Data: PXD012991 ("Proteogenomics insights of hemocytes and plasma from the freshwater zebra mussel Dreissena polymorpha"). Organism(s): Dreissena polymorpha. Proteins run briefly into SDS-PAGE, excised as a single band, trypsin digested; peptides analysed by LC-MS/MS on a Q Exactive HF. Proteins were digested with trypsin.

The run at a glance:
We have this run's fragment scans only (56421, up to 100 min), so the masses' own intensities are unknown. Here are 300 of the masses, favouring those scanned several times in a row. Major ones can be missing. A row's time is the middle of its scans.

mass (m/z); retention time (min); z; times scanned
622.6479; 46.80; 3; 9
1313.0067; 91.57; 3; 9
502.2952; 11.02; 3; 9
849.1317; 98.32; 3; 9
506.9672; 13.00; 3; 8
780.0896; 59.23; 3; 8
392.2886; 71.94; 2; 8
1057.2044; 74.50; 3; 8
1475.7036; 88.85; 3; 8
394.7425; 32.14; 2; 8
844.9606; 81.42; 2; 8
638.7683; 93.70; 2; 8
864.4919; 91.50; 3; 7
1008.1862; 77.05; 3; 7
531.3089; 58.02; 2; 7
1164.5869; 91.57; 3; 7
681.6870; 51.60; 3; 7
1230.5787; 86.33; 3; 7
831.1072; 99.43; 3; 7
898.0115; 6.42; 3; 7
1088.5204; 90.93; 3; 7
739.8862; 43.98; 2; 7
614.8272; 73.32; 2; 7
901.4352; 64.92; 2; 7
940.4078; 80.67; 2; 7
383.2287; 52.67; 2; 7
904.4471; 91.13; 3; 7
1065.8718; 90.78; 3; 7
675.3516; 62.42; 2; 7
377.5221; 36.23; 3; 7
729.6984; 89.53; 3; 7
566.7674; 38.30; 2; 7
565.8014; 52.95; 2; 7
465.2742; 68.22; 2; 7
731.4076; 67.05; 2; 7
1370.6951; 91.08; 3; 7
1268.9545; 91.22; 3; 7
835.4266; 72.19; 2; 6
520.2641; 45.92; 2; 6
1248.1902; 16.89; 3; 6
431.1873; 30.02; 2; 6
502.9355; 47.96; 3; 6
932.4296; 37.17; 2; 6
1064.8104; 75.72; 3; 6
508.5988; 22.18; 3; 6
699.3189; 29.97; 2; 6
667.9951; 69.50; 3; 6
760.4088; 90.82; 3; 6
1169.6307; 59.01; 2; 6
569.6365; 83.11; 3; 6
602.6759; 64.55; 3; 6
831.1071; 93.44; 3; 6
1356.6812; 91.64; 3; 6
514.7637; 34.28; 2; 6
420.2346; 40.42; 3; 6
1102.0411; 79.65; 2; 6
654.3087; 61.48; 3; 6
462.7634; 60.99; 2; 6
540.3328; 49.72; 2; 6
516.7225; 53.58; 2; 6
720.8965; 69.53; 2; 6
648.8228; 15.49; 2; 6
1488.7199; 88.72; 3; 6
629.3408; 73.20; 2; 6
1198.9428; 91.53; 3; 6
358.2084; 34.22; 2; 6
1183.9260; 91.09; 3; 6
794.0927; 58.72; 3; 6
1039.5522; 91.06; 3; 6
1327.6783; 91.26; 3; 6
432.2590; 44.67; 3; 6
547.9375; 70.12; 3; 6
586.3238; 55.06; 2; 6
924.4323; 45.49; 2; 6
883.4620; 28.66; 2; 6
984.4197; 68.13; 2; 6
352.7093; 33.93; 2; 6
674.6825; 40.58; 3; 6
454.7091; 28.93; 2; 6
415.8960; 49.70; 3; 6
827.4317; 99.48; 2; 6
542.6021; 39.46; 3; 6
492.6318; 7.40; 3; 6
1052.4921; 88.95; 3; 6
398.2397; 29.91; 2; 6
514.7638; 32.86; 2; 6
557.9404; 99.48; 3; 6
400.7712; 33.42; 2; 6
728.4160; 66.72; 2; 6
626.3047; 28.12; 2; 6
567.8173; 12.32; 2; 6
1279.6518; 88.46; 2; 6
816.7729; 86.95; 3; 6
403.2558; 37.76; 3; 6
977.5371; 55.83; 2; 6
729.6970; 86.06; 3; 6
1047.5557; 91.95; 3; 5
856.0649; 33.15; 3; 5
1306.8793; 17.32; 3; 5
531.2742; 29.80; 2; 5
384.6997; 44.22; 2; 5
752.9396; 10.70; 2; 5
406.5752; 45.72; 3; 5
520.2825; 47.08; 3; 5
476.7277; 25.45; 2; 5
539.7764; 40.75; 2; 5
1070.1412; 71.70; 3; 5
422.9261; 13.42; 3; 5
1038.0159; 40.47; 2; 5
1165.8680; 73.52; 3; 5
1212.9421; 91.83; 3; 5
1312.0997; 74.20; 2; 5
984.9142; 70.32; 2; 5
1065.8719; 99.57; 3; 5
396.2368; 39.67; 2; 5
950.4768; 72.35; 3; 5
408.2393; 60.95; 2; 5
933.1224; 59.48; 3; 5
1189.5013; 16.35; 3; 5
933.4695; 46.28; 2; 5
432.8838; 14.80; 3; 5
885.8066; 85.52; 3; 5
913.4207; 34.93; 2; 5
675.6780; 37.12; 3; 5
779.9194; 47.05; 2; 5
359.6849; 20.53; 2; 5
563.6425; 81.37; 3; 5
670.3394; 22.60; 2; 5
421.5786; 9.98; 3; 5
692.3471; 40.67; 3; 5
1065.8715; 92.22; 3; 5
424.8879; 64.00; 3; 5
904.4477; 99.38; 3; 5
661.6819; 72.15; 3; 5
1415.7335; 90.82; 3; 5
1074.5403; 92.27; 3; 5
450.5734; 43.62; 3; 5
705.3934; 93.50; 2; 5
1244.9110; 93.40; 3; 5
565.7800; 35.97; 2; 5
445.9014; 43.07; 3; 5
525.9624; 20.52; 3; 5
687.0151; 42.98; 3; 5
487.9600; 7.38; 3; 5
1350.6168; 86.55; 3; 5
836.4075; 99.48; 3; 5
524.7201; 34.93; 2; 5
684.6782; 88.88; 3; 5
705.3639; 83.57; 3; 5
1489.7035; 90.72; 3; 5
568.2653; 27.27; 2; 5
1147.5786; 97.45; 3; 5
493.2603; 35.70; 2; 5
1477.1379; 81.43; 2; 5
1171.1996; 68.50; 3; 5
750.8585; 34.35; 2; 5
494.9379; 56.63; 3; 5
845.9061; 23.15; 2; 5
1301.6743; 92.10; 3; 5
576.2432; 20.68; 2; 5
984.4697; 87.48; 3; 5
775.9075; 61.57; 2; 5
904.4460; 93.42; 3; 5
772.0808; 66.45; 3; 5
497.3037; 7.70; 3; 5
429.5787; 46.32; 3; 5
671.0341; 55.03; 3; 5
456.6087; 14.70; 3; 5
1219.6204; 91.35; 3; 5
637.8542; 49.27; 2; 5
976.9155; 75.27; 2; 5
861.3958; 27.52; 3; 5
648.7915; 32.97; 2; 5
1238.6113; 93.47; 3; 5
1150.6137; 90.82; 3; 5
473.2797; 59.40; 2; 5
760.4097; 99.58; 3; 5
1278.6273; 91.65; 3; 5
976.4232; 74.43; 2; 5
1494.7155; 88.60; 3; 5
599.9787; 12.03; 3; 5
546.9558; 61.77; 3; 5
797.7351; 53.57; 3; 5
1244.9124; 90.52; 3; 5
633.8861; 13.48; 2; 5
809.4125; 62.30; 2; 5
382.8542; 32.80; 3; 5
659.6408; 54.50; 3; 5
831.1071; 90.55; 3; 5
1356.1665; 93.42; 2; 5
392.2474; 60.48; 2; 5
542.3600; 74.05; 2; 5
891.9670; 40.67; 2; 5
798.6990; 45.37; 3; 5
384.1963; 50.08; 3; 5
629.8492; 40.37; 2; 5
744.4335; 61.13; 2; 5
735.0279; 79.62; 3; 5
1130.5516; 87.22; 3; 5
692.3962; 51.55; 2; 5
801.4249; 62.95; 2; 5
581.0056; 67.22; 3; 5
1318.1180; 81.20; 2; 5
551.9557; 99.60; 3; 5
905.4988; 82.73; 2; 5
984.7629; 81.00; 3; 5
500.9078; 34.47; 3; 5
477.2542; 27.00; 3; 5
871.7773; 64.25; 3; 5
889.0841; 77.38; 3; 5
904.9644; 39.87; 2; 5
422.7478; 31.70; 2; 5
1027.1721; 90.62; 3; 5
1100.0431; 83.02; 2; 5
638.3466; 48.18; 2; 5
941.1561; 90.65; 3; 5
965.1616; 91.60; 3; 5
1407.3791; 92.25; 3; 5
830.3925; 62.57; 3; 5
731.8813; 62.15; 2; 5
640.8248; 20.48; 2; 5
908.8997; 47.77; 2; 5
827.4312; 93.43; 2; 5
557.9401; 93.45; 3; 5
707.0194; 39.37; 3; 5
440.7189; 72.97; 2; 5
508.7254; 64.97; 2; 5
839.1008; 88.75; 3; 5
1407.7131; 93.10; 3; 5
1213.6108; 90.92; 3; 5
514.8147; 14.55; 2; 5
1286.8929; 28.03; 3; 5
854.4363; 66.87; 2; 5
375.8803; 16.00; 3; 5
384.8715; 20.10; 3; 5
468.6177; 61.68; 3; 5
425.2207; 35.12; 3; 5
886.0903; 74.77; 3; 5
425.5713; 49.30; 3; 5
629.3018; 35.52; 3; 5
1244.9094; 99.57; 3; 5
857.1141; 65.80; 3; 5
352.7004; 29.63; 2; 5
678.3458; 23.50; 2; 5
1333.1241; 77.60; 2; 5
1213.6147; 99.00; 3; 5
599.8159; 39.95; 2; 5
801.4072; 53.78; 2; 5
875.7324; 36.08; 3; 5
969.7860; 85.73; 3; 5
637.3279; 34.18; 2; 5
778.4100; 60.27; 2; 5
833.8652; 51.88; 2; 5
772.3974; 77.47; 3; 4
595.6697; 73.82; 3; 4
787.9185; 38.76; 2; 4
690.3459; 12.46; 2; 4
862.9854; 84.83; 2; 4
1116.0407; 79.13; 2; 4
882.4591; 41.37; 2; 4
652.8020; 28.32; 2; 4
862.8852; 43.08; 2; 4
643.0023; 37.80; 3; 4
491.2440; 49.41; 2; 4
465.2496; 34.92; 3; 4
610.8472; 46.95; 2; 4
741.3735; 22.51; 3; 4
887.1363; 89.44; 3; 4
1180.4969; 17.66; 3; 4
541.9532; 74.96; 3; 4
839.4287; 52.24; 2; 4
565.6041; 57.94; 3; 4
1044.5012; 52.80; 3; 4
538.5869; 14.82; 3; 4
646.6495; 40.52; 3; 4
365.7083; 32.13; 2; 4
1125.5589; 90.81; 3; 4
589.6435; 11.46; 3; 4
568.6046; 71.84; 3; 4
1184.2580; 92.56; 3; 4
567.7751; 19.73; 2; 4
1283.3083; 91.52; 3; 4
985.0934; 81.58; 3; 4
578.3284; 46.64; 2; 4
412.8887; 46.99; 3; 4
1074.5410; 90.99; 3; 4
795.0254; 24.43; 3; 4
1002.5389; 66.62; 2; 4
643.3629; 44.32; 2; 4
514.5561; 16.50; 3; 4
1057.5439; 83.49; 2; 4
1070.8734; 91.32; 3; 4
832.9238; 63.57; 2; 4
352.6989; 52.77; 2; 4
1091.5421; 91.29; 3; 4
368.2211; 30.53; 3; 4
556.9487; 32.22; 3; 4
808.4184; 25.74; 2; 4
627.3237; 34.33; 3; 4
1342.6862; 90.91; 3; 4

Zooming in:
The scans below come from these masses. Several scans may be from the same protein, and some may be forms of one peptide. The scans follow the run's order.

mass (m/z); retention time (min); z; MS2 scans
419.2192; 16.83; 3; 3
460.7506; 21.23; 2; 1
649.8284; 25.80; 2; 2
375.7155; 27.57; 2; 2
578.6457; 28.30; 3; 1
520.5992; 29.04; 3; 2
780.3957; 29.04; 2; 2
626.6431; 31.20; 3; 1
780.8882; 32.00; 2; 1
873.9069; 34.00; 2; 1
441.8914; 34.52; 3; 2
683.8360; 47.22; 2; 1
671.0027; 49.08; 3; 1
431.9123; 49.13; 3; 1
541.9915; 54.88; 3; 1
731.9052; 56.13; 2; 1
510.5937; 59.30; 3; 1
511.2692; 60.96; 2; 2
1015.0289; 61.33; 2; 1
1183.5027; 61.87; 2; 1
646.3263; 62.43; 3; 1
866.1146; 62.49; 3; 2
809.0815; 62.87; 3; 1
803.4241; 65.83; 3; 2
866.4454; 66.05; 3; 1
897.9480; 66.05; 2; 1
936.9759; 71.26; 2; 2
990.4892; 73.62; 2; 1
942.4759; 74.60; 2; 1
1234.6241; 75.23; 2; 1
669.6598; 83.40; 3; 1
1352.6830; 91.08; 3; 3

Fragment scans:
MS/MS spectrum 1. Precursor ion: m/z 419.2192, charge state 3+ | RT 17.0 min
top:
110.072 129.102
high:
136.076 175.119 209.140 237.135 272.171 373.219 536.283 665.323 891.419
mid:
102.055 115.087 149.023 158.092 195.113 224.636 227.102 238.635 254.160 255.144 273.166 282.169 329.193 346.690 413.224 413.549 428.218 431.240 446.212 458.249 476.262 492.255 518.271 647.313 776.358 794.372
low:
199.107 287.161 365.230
Fragment matches:
102.055,imm E
110.072,imm H
136.076,imm Y
158.092,y1-NH3
175.119,y1
199.107,int. TP
209.140,a2
227.102,int. PE
237.135,b2
254.160,y2-H2O
255.144,y2-NH3
272.171,y2
287.161,b5-H2O²⁺
365.230,b3
373.219,y3
413.549,p-NH3³⁺
446.212,y7²⁺
518.271,y4-H2O
536.283,y4
647.313,y5-H2O
665.323,y5
776.358,y6-H2O
794.372,y6
891.419,y7
Likeliest peptide: HVKPEEYTPR
Estimated confidence: near certain, 99%
From: Actin-modulator (DPMN_121119, A0A9D4GPX7)

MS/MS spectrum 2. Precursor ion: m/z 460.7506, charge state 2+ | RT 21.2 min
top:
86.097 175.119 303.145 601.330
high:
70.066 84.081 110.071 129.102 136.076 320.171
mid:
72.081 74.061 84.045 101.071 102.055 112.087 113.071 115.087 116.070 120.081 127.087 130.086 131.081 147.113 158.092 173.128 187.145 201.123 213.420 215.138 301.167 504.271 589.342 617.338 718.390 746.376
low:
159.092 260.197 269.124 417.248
Fragment matches:
70.066,imm P
84.045,imm E-H2O
86.097,imm L/I
102.055,imm E
112.087,imm R-NH3
136.076,imm Y
158.092,y1-NH3
173.128,int. SL-CO
175.119,y1
201.123,int. SL
301.167,y5²⁺
303.145,b2-NH3
320.171,b2
417.248,y3
504.271,y4
589.342,a5
601.330,y5
617.338,b5
718.390,a6
746.376,b6
Likeliest peptide: YRPSLER
Estimated confidence: very likely, 85%
From: long-chain-fatty-acid--CoA ligase (DPMN_141813, A0A9D4GAP9)

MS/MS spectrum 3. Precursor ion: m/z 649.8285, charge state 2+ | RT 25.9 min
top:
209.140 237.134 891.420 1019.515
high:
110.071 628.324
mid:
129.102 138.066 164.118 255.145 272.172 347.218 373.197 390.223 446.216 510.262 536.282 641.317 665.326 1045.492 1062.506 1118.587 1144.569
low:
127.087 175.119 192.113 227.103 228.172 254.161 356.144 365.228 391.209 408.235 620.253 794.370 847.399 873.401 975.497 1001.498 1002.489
Fragment matches: no ion series assigned
Likeliest peptide: not identified

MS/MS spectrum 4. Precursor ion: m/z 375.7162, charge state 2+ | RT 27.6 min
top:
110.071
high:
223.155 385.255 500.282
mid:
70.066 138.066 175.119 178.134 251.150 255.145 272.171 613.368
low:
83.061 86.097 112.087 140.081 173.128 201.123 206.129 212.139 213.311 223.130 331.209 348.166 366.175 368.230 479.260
Fragment matches:
70.066,imm P
86.097,imm L/I
110.071,imm H
223.155,a2
251.150,b2
500.282,y5
613.368,y6
Likeliest peptide: HIAANPK
Estimated confidence: likely, 70%
From: Uncharacterized protein (DPMN_023379, A0A9D4LM88), if the peptide is right

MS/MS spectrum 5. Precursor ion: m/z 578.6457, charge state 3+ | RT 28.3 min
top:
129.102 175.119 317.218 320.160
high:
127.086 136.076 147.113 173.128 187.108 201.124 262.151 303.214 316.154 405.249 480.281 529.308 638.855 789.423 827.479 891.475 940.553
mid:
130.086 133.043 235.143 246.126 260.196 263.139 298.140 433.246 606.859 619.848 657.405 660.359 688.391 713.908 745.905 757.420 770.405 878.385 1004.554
Fragment matches:
129.102,a1
175.119,y1
303.214,y2
529.308,y4
606.859,y11-CH4SO²⁺
638.855,y11²⁺
657.405,y5
688.391,y12²⁺
713.908,y13-CH4SO²⁺
745.905,y13²⁺
757.420,y14-CH4SO²⁺
789.423,y14²⁺
827.479,y7-CH4SO
891.475,y7
940.553,y8-CH4SO
1004.554,y8
Likeliest peptide: (carb)-LSDVSGKLSM(ox)KPEKR
Estimated confidence: toss-up, 50%
Competing matches: LSDVSGK(carb)LSM(ox)KPEKR [long shot, 35%]
Too few site-determining ions to place the modification firmly.
From: Actin-modulator (DPMN_121119, A0A9D4GPX7)

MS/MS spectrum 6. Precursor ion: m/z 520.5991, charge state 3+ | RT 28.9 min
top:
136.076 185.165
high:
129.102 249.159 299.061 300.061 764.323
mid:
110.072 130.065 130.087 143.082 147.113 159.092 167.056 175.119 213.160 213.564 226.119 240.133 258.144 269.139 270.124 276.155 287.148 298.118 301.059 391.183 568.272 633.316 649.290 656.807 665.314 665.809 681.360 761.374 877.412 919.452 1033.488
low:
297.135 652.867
Fragment matches:
129.102,y1-H2O
130.087,y1-NH3
147.113,y1
159.092,imm W
185.165,a2
213.160,b2
258.144,y2-H2O
276.155,y2
391.183,y3
633.316,y5
665.314,y12-H2O²⁺
665.809,y12-NH3²⁺
761.374,y7
919.452,y9
1033.488,y10
Likeliest peptide: LVQWNGTGANKDEK
Estimated confidence: near certain, 99%
From: Actin-modulator (DPMN_121119, A0A9D4GPX7)

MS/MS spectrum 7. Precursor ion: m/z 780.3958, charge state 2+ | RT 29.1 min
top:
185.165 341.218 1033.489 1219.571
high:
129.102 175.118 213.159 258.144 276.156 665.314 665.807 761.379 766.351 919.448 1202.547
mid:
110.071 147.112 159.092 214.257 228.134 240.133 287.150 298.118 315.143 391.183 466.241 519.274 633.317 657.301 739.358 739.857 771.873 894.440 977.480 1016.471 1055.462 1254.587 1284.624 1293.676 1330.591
The same neutral mass as scan 6, in a different charge state and at about the same time. Recurring here: scan 6's b2, y1, y2, y3, y5, y7, y9 and y10.
Fragment matches:
129.102,y1-H2O
147.112,y1
159.092,imm W
185.165,a2
213.159,b2
228.134,int. VQ
258.144,y2-H2O
276.156,y2
287.150,int. QW-CO
315.143,int. QW
341.218,b3
391.183,y3
519.274,y4
633.317,y5
665.314,y12-H2O²⁺
665.807,y12-NH3²⁺
761.379,y7
771.873,p-NH3²⁺
919.448,y9
1016.471,y10-NH3
1033.489,y10
1202.547,y11-NH3
1219.571,y11
1284.624,b12
1330.591,y12-NH3
Likeliest peptide: LVQWNGTGANKDEK
Estimated confidence: near certain, 99%
From: Actin-modulator (DPMN_121119, A0A9D4GPX7)

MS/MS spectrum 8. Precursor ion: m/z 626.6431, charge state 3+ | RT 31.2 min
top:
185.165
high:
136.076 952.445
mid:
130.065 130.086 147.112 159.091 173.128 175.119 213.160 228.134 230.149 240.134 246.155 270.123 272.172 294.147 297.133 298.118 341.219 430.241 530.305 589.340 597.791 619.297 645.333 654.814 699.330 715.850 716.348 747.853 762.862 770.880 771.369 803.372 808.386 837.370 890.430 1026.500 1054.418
Fragment matches: no ion series assigned
Likeliest peptide: no reliable match

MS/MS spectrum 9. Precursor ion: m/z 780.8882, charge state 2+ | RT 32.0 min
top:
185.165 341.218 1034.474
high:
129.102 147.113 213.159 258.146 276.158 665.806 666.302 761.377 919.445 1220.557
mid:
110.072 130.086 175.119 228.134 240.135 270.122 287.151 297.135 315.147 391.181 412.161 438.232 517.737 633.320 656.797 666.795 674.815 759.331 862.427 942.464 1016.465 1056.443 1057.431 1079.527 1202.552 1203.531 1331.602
Compared with scan 7, the neutral mass is about 0.98 Da heavier. Recurring here: scan 7's b2, b3, y1, y2, y3, y5, y7 and y9. Shifted by that mass: scan 7's y10 to 1034.474, y11 to 1220.557.
Fragment matches:
129.102,y1-H2O
130.086,y1-NH3
147.113,y1
185.165,a2
213.159,b2
228.134,int. VQ
258.146,y2-H2O
276.158,y2
287.151,int. QW-CO
315.147,int. QW
341.218,b3
391.181,y3
517.737,y10²⁺
633.320,y5
665.806,y12-H2O²⁺
666.302,y12-NH3²⁺
674.815,y12²⁺
761.377,y7
862.427,y8
919.445,y9
1016.465,y10-H2O
1034.474,y10
1202.552,y11-H2O
1203.531,y11-NH3
1220.557,y11
Likeliest peptide: LVQWN(deam)GTGANKDEK
Estimated confidence: near certain, 99%
From: Actin-modulator (DPMN_121119, A0A9D4GPX7)

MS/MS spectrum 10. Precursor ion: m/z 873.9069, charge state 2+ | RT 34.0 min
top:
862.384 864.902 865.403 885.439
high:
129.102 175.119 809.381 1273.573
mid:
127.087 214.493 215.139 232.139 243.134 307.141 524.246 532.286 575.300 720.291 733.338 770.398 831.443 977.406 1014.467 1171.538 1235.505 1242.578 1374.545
Fragment matches:
175.119,y1
215.139,a2
232.139,y2
243.134,b2
733.338,y6
770.398,b6
809.381,y13²⁺
862.384,y7
864.902,p-H2O²⁺
865.403,p-NH3²⁺
885.439,b7
977.406,y8
1014.467,b8
1235.505,y10
1273.573,b10
1374.545,y11-NH3
Likeliest peptide: ELLREEDEMQQNGR
Estimated confidence: near certain, 99%
From: long-chain-fatty-acid--CoA ligase (DPMN_141813, A0A9D4GAP9)

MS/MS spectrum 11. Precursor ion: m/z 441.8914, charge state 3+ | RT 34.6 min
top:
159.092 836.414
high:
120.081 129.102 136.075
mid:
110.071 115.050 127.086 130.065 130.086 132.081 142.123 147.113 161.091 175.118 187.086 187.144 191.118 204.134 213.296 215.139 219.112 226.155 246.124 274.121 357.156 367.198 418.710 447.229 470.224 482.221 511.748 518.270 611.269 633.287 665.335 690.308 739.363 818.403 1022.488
Fragment matches:
129.102,y1-H2O
130.086,y1-NH3
136.075,imm Y
147.113,y1
159.092,imm W
187.144,a2
204.134,y2
215.139,b2
226.155,int. PK
246.124,int. SW-CO
274.121,int. SW
367.198,y3
418.710,y7²⁺
470.224,b8-H2O²⁺
482.221,y4
511.748,y8²⁺
611.269,y5
633.287,int. PKEDY
690.308,int. PKEDYG
739.363,y6
818.403,y7-H2O
836.414,y7
1022.488,y8
Likeliest peptide: ITSWPKEDYGK
Estimated confidence: near certain, 99%
From: Actin-modulator (DPMN_121119, A0A9D4GPX7)

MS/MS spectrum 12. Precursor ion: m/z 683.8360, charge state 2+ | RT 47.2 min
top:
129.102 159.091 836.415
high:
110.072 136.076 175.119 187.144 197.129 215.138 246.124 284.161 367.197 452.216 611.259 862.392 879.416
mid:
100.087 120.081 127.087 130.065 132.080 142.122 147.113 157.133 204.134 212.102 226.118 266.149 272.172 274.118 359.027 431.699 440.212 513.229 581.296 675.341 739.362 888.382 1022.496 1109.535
Relative to scan 11, this peptide measures about 43.01 Da heavier. The peaks in common include scan 11's b2, y1, y2, y3 and y5. Moved by the same mass, divided by the ion's charge: that scan's y7 to 879.416, y7²⁺ to 440.212.
Fragment matches:
129.102,y1-H2O
136.076,imm Y
147.113,y1
159.091,imm W
187.144,a2
197.129,b2-H2O
204.134,y2
215.138,b2
246.124,int. SW-CO
274.118,int. SW
284.161,b3-H2O
367.197,y3
431.699,y7-NH3²⁺
440.212,y7²⁺
513.229,int. PK(carb)ED
611.259,y5
862.392,y7-NH3
879.416,y7
Likeliest peptide: ITSWPK(carb)EDYGK
Estimated confidence: very likely, 90%
From: Actin-modulator (DPMN_121119, A0A9D4GPX7)

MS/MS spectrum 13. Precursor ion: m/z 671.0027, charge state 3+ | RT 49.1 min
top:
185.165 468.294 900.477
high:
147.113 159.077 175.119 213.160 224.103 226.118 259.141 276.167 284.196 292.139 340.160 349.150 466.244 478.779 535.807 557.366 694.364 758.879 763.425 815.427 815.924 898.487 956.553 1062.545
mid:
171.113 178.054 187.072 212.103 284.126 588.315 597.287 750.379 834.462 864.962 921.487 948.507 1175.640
Fragment matches:
175.119,y1
349.150,b3
466.244,y9-NH3²⁺
468.294,y4
588.315,y11²⁺
763.425,y7
834.462,y8
948.507,y9
1062.545,y10
1175.640,y11
Likeliest peptide: YGQIDC(cam)VINNAGTHPPVR
Estimated confidence: very likely, 90%
From: 17-beta-hydroxysteroid dehydrogenase 14 (DPMN_013765, A0A9D4N883)

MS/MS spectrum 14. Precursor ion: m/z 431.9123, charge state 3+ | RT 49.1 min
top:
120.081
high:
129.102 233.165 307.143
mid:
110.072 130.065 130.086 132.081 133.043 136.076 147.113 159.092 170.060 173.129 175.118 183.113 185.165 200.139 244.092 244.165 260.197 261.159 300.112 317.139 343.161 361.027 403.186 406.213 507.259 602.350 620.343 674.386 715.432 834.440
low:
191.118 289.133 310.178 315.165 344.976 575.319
Fragment matches:
120.081,imm F
129.102,y1-H2O
130.086,y1-NH3
133.043,imm C(cam)
147.113,y1
200.139,int. AK
233.165,a2
261.159,b2
289.133,y2-H2O
307.143,y2
315.165,int. AKD
406.213,y3
507.259,y4
575.319,b5
620.343,y5
674.386,b6
834.440,y7
Likeliest peptide: LFAKDVLTVC(cam)K
Estimated confidence: near certain, 99%
From: ATP synthase subunit gamma (DPMN_016351, A0A9D4N9K0)

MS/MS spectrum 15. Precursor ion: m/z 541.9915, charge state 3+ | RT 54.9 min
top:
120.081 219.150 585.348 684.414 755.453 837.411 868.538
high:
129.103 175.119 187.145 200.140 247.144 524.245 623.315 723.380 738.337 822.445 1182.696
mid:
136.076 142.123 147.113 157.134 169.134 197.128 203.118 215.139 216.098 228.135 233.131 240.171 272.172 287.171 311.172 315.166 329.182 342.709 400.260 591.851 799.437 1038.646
Fragment matches:
175.119,y1
187.145,a2
197.128,b2-H2O
200.140,int. NL-CO
215.139,b2
216.098,int. TN
228.135,int. NL
272.172,y2
311.172,b3-H2O
315.166,int. LGSG
329.182,b3
342.709,y6²⁺
585.348,y5
591.851,y12²⁺
684.414,y6
755.453,y7
868.538,y8
1038.646,y10
1182.696,y12
Likeliest peptide: LTNLGSGLLAVGQKPR
Estimated confidence: near certain, 99%
From: long-chain-fatty-acid--CoA ligase (DPMN_141813, A0A9D4GAP9)

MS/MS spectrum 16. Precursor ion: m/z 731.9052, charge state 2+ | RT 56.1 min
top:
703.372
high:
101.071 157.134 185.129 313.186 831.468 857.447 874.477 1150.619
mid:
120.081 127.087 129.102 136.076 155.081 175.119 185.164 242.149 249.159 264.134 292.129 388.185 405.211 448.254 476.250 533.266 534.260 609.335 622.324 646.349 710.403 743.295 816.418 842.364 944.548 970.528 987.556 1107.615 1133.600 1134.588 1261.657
Fragment matches:
101.071,imm Q
136.076,imm Y
157.134,a2
175.119,y1
185.129,b2
242.149,int. LQ
264.134,int. QY-CO
292.129,int. QY
313.186,b3
388.185,y3-NH3
405.211,y3
448.254,a4
476.250,b4
533.266,y4
646.349,y5
703.372,y6
857.447,y7-NH3
874.477,y7
970.528,y8-NH3
987.556,y8
1133.600,y9-NH3
1150.619,y9
1261.657,y10-NH3
Likeliest peptide: ALQYIK(carb)GLQTER
Estimated confidence: very likely, 90%
From: Actin-modulator (DPMN_121119, A0A9D4GPX7)

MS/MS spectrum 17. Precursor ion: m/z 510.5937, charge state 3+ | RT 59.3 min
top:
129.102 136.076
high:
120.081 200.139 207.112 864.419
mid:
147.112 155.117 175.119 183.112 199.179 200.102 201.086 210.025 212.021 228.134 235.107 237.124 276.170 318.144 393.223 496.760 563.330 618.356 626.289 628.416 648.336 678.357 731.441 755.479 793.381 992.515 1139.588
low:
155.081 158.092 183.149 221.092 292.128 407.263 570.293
Fragment matches:
120.081,imm F
136.076,imm Y
158.092,y1-NH3
175.119,y1
200.139,int. KA
207.112,a2
221.092,int. YG
235.107,b2
276.170,int. FK
292.128,b3
393.223,y3
496.760,y9²⁺
563.330,y5
570.293,y10²⁺
648.336,y12²⁺
678.357,y6
793.381,y7
864.419,y8
992.515,y9
1139.588,y10
Likeliest peptide: AYGVFKADDGLAFR
Estimated confidence: very likely, 90%
From: Thioredoxin peroxidase (DPMN_083120, A0A9D4BHY5)

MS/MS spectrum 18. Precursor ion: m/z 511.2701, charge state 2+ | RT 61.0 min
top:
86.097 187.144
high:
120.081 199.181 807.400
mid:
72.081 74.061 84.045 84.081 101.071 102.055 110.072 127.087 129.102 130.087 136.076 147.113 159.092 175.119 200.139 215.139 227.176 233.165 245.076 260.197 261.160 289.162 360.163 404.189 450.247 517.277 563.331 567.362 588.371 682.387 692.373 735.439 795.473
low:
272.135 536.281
Fragment matches:
74.061,a1
84.045,imm E-H2O
86.097,imm L/I
101.071,imm Q
102.055,imm E
120.081,imm F
175.119,y1
187.144,a2
215.139,b2
233.165,int. LF-CO
245.076,int. DE
261.160,int. LF
450.247,y3
563.331,y4
692.373,y5
807.400,y6
Likeliest peptide: TLDELFQR
Estimated confidence: near certain, 99%
From: long-chain-fatty-acid--CoA ligase (DPMN_141813, A0A9D4GAP9)

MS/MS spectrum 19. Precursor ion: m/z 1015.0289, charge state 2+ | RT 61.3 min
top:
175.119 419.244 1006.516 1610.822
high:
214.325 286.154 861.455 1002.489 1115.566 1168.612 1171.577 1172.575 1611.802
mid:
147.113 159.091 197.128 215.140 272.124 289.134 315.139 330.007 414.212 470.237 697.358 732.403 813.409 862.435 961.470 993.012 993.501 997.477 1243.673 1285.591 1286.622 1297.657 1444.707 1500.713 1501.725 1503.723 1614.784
Fragment matches:
175.119,y1
289.134,y2-NH3
419.244,y3
732.403,y6
861.455,y7
862.435,b15²⁺
1006.516,p-NH3²⁺
1168.612,b10
1297.657,b11
1503.723,y13
1610.822,b14
1614.784,y14-NH3
Likeliest peptide: RLQQTQAQVDEVVDIMR
Estimated confidence: very likely, 90%
From: V-SNARE coiled-coil homology domain-containing protein (DPMN_119540, A0A9D4JMV4)

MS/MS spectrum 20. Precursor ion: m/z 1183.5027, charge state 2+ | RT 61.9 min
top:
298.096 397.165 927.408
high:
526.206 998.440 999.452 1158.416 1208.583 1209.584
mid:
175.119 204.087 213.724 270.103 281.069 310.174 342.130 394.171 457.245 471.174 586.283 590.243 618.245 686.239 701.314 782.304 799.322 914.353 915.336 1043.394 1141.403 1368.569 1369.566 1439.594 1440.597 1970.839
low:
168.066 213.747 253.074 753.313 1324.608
Fragment matches:
270.103,a2
298.096,b2
310.174,y2
342.130,int. EDP
397.165,b3
457.245,y3
471.174,int. PEDE
526.206,b4
586.283,y4
618.245,int. PEDEF
686.239,b5
701.314,y5
799.322,b6
914.353,b7
927.408,y7
998.440,y8
999.452,y8+i
1043.394,b8
1158.416,b9
1208.583,y10
1209.584,y10+i
1368.569,b11
1369.566,b11+i
1439.594,b12
1440.597,b12+i
Likeliest peptide: C(cam)HVEC(cam)LDEDPIAPEDEFYK
Estimated confidence: near certain, 99%
From: Actin-modulator (DPMN_121119, A0A9D4GPX7)

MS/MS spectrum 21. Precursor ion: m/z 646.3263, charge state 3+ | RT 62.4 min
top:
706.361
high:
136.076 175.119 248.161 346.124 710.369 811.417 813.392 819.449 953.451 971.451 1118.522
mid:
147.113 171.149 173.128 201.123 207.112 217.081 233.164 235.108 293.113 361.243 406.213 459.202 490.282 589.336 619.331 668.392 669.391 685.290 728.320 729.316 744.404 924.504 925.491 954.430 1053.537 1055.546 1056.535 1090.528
Fragment matches:
147.113,y1
173.128,int. IS-CO
201.123,int. IS
207.112,int. SF-CO
217.081,int. SE
235.108,int. SF
248.161,y2
346.124,int. SEE
361.243,y3
490.282,y4
619.331,y5
685.290,int. PPNFND
706.361,y6
813.392,b7
819.449,y7
953.451,b9-H2O
954.430,b9-NH3
971.451,b9
1053.537,y9
1090.528,a10
1118.522,b10
Likeliest peptide: KPPNFNDASFISEEITK
Estimated confidence: near certain, 99%
From: ATP synthase subunit gamma (DPMN_016351, A0A9D4N9K0)

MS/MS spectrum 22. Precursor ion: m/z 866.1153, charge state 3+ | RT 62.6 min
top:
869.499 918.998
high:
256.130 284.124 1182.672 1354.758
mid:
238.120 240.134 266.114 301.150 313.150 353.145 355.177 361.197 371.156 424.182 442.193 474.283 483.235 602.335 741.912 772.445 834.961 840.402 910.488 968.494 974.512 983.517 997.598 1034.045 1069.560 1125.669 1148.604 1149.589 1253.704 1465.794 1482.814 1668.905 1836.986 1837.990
Fragment matches:
284.124,b2-NH3
301.150,b2
355.177,int. PAW
361.197,y2
371.156,b3-NH3
442.193,b4-NH3
474.283,y3
483.235,int. PAWQ
602.335,y4
741.912,y13²⁺
772.445,y6
834.961,y14²⁺
869.499,y7
910.488,y16-NH3²⁺
918.998,y16²⁺
974.512,y17-H2O²⁺
983.517,y17²⁺
997.598,y8
1034.045,y18²⁺
1069.560,y19²⁺
1148.604,y21²⁺
1182.672,y10
1253.704,y11
1354.758,y12
1465.794,y13-NH3
1482.814,y13
1668.905,y14
1836.986,y16
1837.990,y16+i
Likeliest peptide: K(carb)ESAATEPAWQTAGQKPGLQIWR
Estimated confidence: toss-up, 60%
Competing matches: (carb)-KESAATEPAWQTAGQKPGLQIWR [long shot, 25%]
Too few site-determining ions to place the modification firmly.
From: a variant or close relative of Actin-modulator (DPMN_121119, A0A9D4GPX7)

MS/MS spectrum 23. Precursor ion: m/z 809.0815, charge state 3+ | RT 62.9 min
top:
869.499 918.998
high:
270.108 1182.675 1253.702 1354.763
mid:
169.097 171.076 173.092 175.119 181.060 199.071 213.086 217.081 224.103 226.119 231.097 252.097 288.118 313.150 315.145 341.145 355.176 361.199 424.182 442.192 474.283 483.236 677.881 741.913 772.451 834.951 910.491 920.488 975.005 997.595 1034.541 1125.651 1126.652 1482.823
Fragment matches:
169.097,int. PA
173.092,int. AT
175.119,y1
199.071,b2-H2O
213.086,int. TE-H2O
217.081,b2
231.097,int. TE
270.108,b3-H2O
288.118,b3
315.145,int. WQ
341.145,b4-H2O
355.176,int. PAW
361.199,y2
442.192,b5-H2O
474.283,y3
483.236,int. PAWQ
677.881,y12²⁺
741.913,y13²⁺
772.451,y6
834.951,y14²⁺
869.499,y7
910.491,y16-NH3²⁺
918.998,y16²⁺
975.005,y17-NH3²⁺
997.595,y8
1125.651,y9
1126.652,y9+i
1182.675,y10
1253.702,y11
1354.763,y12
1482.823,y13
Likeliest peptide: ESAATEPAWQTAGQKPGLQIWR
Estimated confidence: near certain, 99%
From: a variant or close relative of Actin-modulator (DPMN_121119, A0A9D4GPX7)

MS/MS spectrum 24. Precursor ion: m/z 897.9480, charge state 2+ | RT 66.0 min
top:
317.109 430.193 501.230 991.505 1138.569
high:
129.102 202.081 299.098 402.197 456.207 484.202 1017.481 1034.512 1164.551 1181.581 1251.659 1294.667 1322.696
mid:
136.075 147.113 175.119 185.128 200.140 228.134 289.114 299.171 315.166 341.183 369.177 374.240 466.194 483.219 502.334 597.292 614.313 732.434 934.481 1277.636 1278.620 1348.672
Fragment matches: no ion series assigned
Likeliest peptide: unknown

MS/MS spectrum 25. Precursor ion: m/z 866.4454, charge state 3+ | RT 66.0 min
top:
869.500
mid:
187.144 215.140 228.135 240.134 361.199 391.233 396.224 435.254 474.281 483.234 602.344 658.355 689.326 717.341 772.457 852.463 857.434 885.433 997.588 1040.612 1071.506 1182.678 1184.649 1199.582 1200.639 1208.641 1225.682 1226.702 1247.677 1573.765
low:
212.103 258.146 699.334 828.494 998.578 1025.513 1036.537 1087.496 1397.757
Fragment matches:
240.134,b2-H2O
258.146,b2
361.199,y2
396.224,int. PGLQ
435.254,y7²⁺
474.281,y3
602.344,y4
699.334,b7-H2O
717.341,b7
772.457,y6
852.463,y7-NH3
857.434,a9
869.500,y7
885.433,b9
1040.612,y8
1071.506,b10
1208.641,y10-NH3
1225.682,y10
1397.757,y12
Likeliest peptide: KESAATEPAWETAGQK(carb)PGLQIWR
Estimated confidence: very likely, 90%
From: Actin-modulator (DPMN_121119, A0A9D4GPX7)

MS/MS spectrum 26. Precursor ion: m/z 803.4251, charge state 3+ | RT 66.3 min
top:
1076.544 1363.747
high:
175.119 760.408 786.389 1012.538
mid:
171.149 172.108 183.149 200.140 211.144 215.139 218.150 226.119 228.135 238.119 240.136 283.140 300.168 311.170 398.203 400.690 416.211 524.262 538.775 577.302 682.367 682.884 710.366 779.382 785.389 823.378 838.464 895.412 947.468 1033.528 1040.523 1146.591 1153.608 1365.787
Fragment matches:
200.140,y2-H2O
218.150,y2
228.135,int. GGL
283.140,b2-NH3
300.168,b2
400.690,b8-H2O²⁺
577.302,y10²⁺
682.367,y12²⁺
710.366,y6
838.464,y7
1040.523,y9
1153.608,y10
1363.747,y12
Likeliest peptide: K(carb)QGGLGSM(ox)NIPILSDKTYDIAK
Estimated confidence: long shot, 20%
Competing matches: (carb)-KQGGLGSM(ox)NIPILSDKTYDIAK [long shot, 15%]
Too few site-determining ions to place the modification firmly.
From: Thioredoxin peroxidase (DPMN_083120, A0A9D4BHY5), if the peptide is right

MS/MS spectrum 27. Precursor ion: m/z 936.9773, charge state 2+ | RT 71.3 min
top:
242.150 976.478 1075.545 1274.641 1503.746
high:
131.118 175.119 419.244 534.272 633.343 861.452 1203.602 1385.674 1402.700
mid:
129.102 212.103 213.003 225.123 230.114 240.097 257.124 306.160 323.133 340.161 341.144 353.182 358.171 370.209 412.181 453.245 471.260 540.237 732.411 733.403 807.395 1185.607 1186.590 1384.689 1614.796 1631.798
Against scan 19, the neutral mass is about 156.10 Da lighter. Shared peaks include that scan's y1, y3, y6, y7 and y13.
Fragment matches:
175.119,y1
212.103,int. QT-H2O
225.123,b2-NH3
230.114,int. QT
242.150,b2
257.124,int. QQ
306.160,y2
340.161,int. QQT-H2O
353.182,b3-NH3
358.171,int. QQT
370.209,b3
419.244,y3
453.245,b4-H2O
471.260,b4
534.272,y4
633.343,y5
732.411,y6
807.395,y14-H2O²⁺
861.452,y7
976.478,y8
1075.545,y9
1186.590,y10-NH3
1203.602,y10
1274.641,y11
1384.689,y12-H2O
1385.674,y12-NH3
1402.700,y12
1503.746,y13
1614.796,y14-NH3
1631.798,y14
Likeliest peptide: LQQTQAQVDEVVDIMR
Estimated confidence: near certain, 99%
From: V-SNARE coiled-coil homology domain-containing protein (DPMN_119540, A0A9D4JMV4)

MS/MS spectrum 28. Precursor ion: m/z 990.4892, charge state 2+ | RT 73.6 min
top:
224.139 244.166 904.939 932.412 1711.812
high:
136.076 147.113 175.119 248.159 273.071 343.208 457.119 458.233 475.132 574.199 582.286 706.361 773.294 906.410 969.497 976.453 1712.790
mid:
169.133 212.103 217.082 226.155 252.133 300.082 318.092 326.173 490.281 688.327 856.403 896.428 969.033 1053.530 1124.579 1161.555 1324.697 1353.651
Against scan 21, this peptide measures about 43.01 Da heavier. Shared peaks include scan 21's y1, y2, y4, y6 and y9. Shifted by that mass: that scan's b7 to 856.403.
Fragment matches:
147.113,y1
248.159,y2
252.133,b2-NH3
490.281,y4
706.361,y6
856.403,b7
896.428,y16-NH3²⁺
904.939,y16²⁺
1053.530,y9
1124.579,y10
1353.651,y12
1711.812,y15
Likeliest peptide: K(carb)PPNFNDASFISEEITK
Estimated confidence: likely, 80%
Competing matches: (carb)-KPPNFNDASFISEEITK [long shot, 10%]
Too few site-determining ions to place the modification firmly.
From: ATP synthase subunit gamma (DPMN_016351, A0A9D4N9K0)

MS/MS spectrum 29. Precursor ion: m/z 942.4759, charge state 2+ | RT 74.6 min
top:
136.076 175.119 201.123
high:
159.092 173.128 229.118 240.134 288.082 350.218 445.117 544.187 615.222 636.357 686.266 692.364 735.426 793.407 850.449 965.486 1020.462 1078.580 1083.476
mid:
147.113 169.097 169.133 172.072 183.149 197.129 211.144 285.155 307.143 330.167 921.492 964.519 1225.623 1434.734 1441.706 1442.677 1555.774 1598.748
Fragment matches:
173.128,a2
175.119,y1
201.123,b2
330.167,b3
636.357,y5
735.426,y6
850.449,y7
965.486,y8
1078.580,y9
1225.623,y10
1441.706,y12
1555.774,b14-NH3
Likeliest peptide: TVELDTFLN(deam)DVPVQHR
Estimated confidence: near certain, 99%
From: Actin-modulator (DPMN_121119, A0A9D4GPX7)

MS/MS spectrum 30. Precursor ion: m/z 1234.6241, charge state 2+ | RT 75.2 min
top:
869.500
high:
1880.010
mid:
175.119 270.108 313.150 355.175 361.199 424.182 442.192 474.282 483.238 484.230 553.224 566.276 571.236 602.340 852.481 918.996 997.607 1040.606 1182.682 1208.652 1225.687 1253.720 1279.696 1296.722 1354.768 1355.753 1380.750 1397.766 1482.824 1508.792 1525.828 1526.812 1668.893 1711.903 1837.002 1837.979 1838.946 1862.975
Against scan 23, the neutral mass is about 43.01 Da heavier. Shared peaks include scan 23's y1, y2, y3 and y7. Moved by the same mass: that scan's y8 to 1040.606, y10 to 1225.687, y11 to 1296.722, y12 to 1397.766, y13 to 1525.828.
Fragment matches:
175.119,y1
270.108,b3-H2O
355.175,int. PAW
361.199,y2
442.192,b5-H2O
474.282,y3
483.238,int. PAWQ
571.236,b6-H2O
602.340,y4
852.481,y7-NH3
869.500,y7
1040.606,y8
1208.652,y10-NH3
1225.687,y10
1279.696,y11-NH3
1296.722,y11
1380.750,y12-NH3
1397.766,y12
1508.792,y13-NH3
1525.828,y13
1711.903,y14
1862.975,y16-NH3
1880.010,y16
Likeliest peptide: ESAATEPAWQTAGQK(carb)PGLQIWR
Estimated confidence: very likely, 90%
From: a variant or close relative of Actin-modulator (DPMN_121119, A0A9D4GPX7)

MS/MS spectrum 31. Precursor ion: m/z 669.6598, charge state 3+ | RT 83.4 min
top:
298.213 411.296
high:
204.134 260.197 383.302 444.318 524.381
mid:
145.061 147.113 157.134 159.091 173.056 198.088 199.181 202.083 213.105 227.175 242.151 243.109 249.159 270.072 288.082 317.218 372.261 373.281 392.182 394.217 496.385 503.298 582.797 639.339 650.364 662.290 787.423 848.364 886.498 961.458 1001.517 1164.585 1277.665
Fragment matches:
145.061,a2
147.113,y1
159.091,imm W
173.056,b2
204.134,y2
270.072,b3-H2O
288.082,b3
317.218,y3
392.182,int. LYD
394.217,y6²⁺
503.298,y4
582.797,y9²⁺
639.339,y10²⁺
650.364,y5
787.423,y6
886.498,y7
1001.517,y8
1164.585,y9
1277.665,y10
Likeliest peptide: DGDSNQLLYDVHFWIGK
Estimated confidence: near certain, 99%
From: Actin-modulator (DPMN_121119, A0A9D4GPX7)

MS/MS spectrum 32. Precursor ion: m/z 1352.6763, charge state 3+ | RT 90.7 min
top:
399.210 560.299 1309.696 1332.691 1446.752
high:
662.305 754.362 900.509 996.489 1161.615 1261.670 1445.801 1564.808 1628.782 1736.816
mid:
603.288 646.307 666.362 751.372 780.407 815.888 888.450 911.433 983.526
Fragment matches: no ion series assigned
Likeliest peptide: not identified

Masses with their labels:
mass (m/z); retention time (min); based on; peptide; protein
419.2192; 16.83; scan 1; HVKPEEYTPR; Actin-modulator (A0A9D4GPX7)
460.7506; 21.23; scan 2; YRPSLER; long-chain-fatty-acid--CoA ligase (A0A9D4GAP9)
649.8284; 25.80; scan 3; no label; -
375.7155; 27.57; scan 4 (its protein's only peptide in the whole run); HIAANPK (uncertain); Uncharacterized protein (A0A9D4LM88), if the peptide is right (rests on one peptide)
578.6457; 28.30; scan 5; (carb)-LSDVSGKLSM(ox)KPEKR (site uncertain); Actin-modulator (A0A9D4GPX7)
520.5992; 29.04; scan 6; LVQWNGTGANKDEK; Actin-modulator (A0A9D4GPX7)
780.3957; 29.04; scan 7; LVQWNGTGANKDEK; Actin-modulator (A0A9D4GPX7)
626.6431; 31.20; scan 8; no label; -
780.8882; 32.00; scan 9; LVQWN(deam)GTGANKDEK; Actin-modulator (A0A9D4GPX7)
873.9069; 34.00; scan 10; ELLREEDEMQQNGR; long-chain-fatty-acid--CoA ligase (A0A9D4GAP9)
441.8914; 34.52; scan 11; ITSWPKEDYGK; Actin-modulator (A0A9D4GPX7)
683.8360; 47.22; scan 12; ITSWPK(carb)EDYGK; Actin-modulator (A0A9D4GPX7)
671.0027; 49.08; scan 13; YGQIDC(cam)VINNAGTHPPVR; 17-beta-hydroxysteroid dehydrogenase 14 (A0A9D4N883)
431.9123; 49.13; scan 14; LFAKDVLTVC(cam)K; ATP synthase subunit gamma (A0A9D4N9K0)
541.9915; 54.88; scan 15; LTNLGSGLLAVGQKPR; long-chain-fatty-acid--CoA ligase (A0A9D4GAP9)
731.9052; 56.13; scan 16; ALQYIK(carb)GLQTER; Actin-modulator (A0A9D4GPX7)
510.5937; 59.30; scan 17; AYGVFKADDGLAFR; Thioredoxin peroxidase (A0A9D4BHY5)
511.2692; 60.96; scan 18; TLDELFQR; long-chain-fatty-acid--CoA ligase (A0A9D4GAP9)
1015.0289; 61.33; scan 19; RLQQTQAQVDEVVDIMR; V-SNARE coiled-coil homology domain-containing protein (A0A9D4JMV4)
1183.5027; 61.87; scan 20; C(cam)HVEC(cam)LDEDPIAPEDEFYK; Actin-modulator (A0A9D4GPX7)
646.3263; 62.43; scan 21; KPPNFNDASFISEEITK; ATP synthase subunit gamma (A0A9D4N9K0)
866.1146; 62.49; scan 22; K(carb)ESAATEPAWQTAGQKPGLQIWR (site uncertain); a variant or close relative of Actin-modulator (A0A9D4GPX7)
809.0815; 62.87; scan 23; ESAATEPAWQTAGQKPGLQIWR; a variant or close relative of Actin-modulator (A0A9D4GPX7)
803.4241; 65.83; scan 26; K(carb)QGGLGSM(ox)NIPILSDKTYDIAK (only a guess); Thioredoxin peroxidase (A0A9D4BHY5), if the peptide is right
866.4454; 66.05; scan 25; KESAATEPAWETAGQK(carb)PGLQIWR; Actin-modulator (A0A9D4GPX7)
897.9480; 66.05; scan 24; no label; -
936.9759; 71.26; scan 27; LQQTQAQVDEVVDIMR; V-SNARE coiled-coil homology domain-containing protein (A0A9D4JMV4)
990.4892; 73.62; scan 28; K(carb)PPNFNDASFISEEITK (site uncertain); ATP synthase subunit gamma (A0A9D4N9K0)
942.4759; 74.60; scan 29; TVELDTFLN(deam)DVPVQHR; Actin-modulator (A0A9D4GPX7)
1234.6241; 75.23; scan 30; ESAATEPAWQTAGQK(carb)PGLQIWR; a variant or close relative of Actin-modulator (A0A9D4GPX7)
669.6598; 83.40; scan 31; DGDSNQLLYDVHFWIGK; Actin-modulator (A0A9D4GPX7)
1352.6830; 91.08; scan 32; no label; -

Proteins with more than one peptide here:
- Scans 1, 5, 6, 7, 9, 11, 12, 16, 20, 22, 23, 25, 29, 30 and 31: 11 peptides of Actin-modulator (DPMN_121119, A0A9D4GPX7) or of its close relatives.
- Scans 2, 10, 15 and 18: 4 peptides of long-chain-fatty-acid--CoA ligase (DPMN_141813, A0A9D4GAP9). These scans cover residues 76-83, 98-111, 133-148 and 700-706 of its 711 residues.
- Scans 14, 21 and 28: 2 peptides of ATP synthase subunit gamma (DPMN_016351, A0A9D4N9K0). These scans cover residues 136-146 and 151-167 of its 289 residues.
- Scans 19 and 27: 2 peptides of V-SNARE coiled-coil homology domain-containing protein (DPMN_119540, A0A9D4JMV4). These scans cover residues 45-61 of its 158 residues.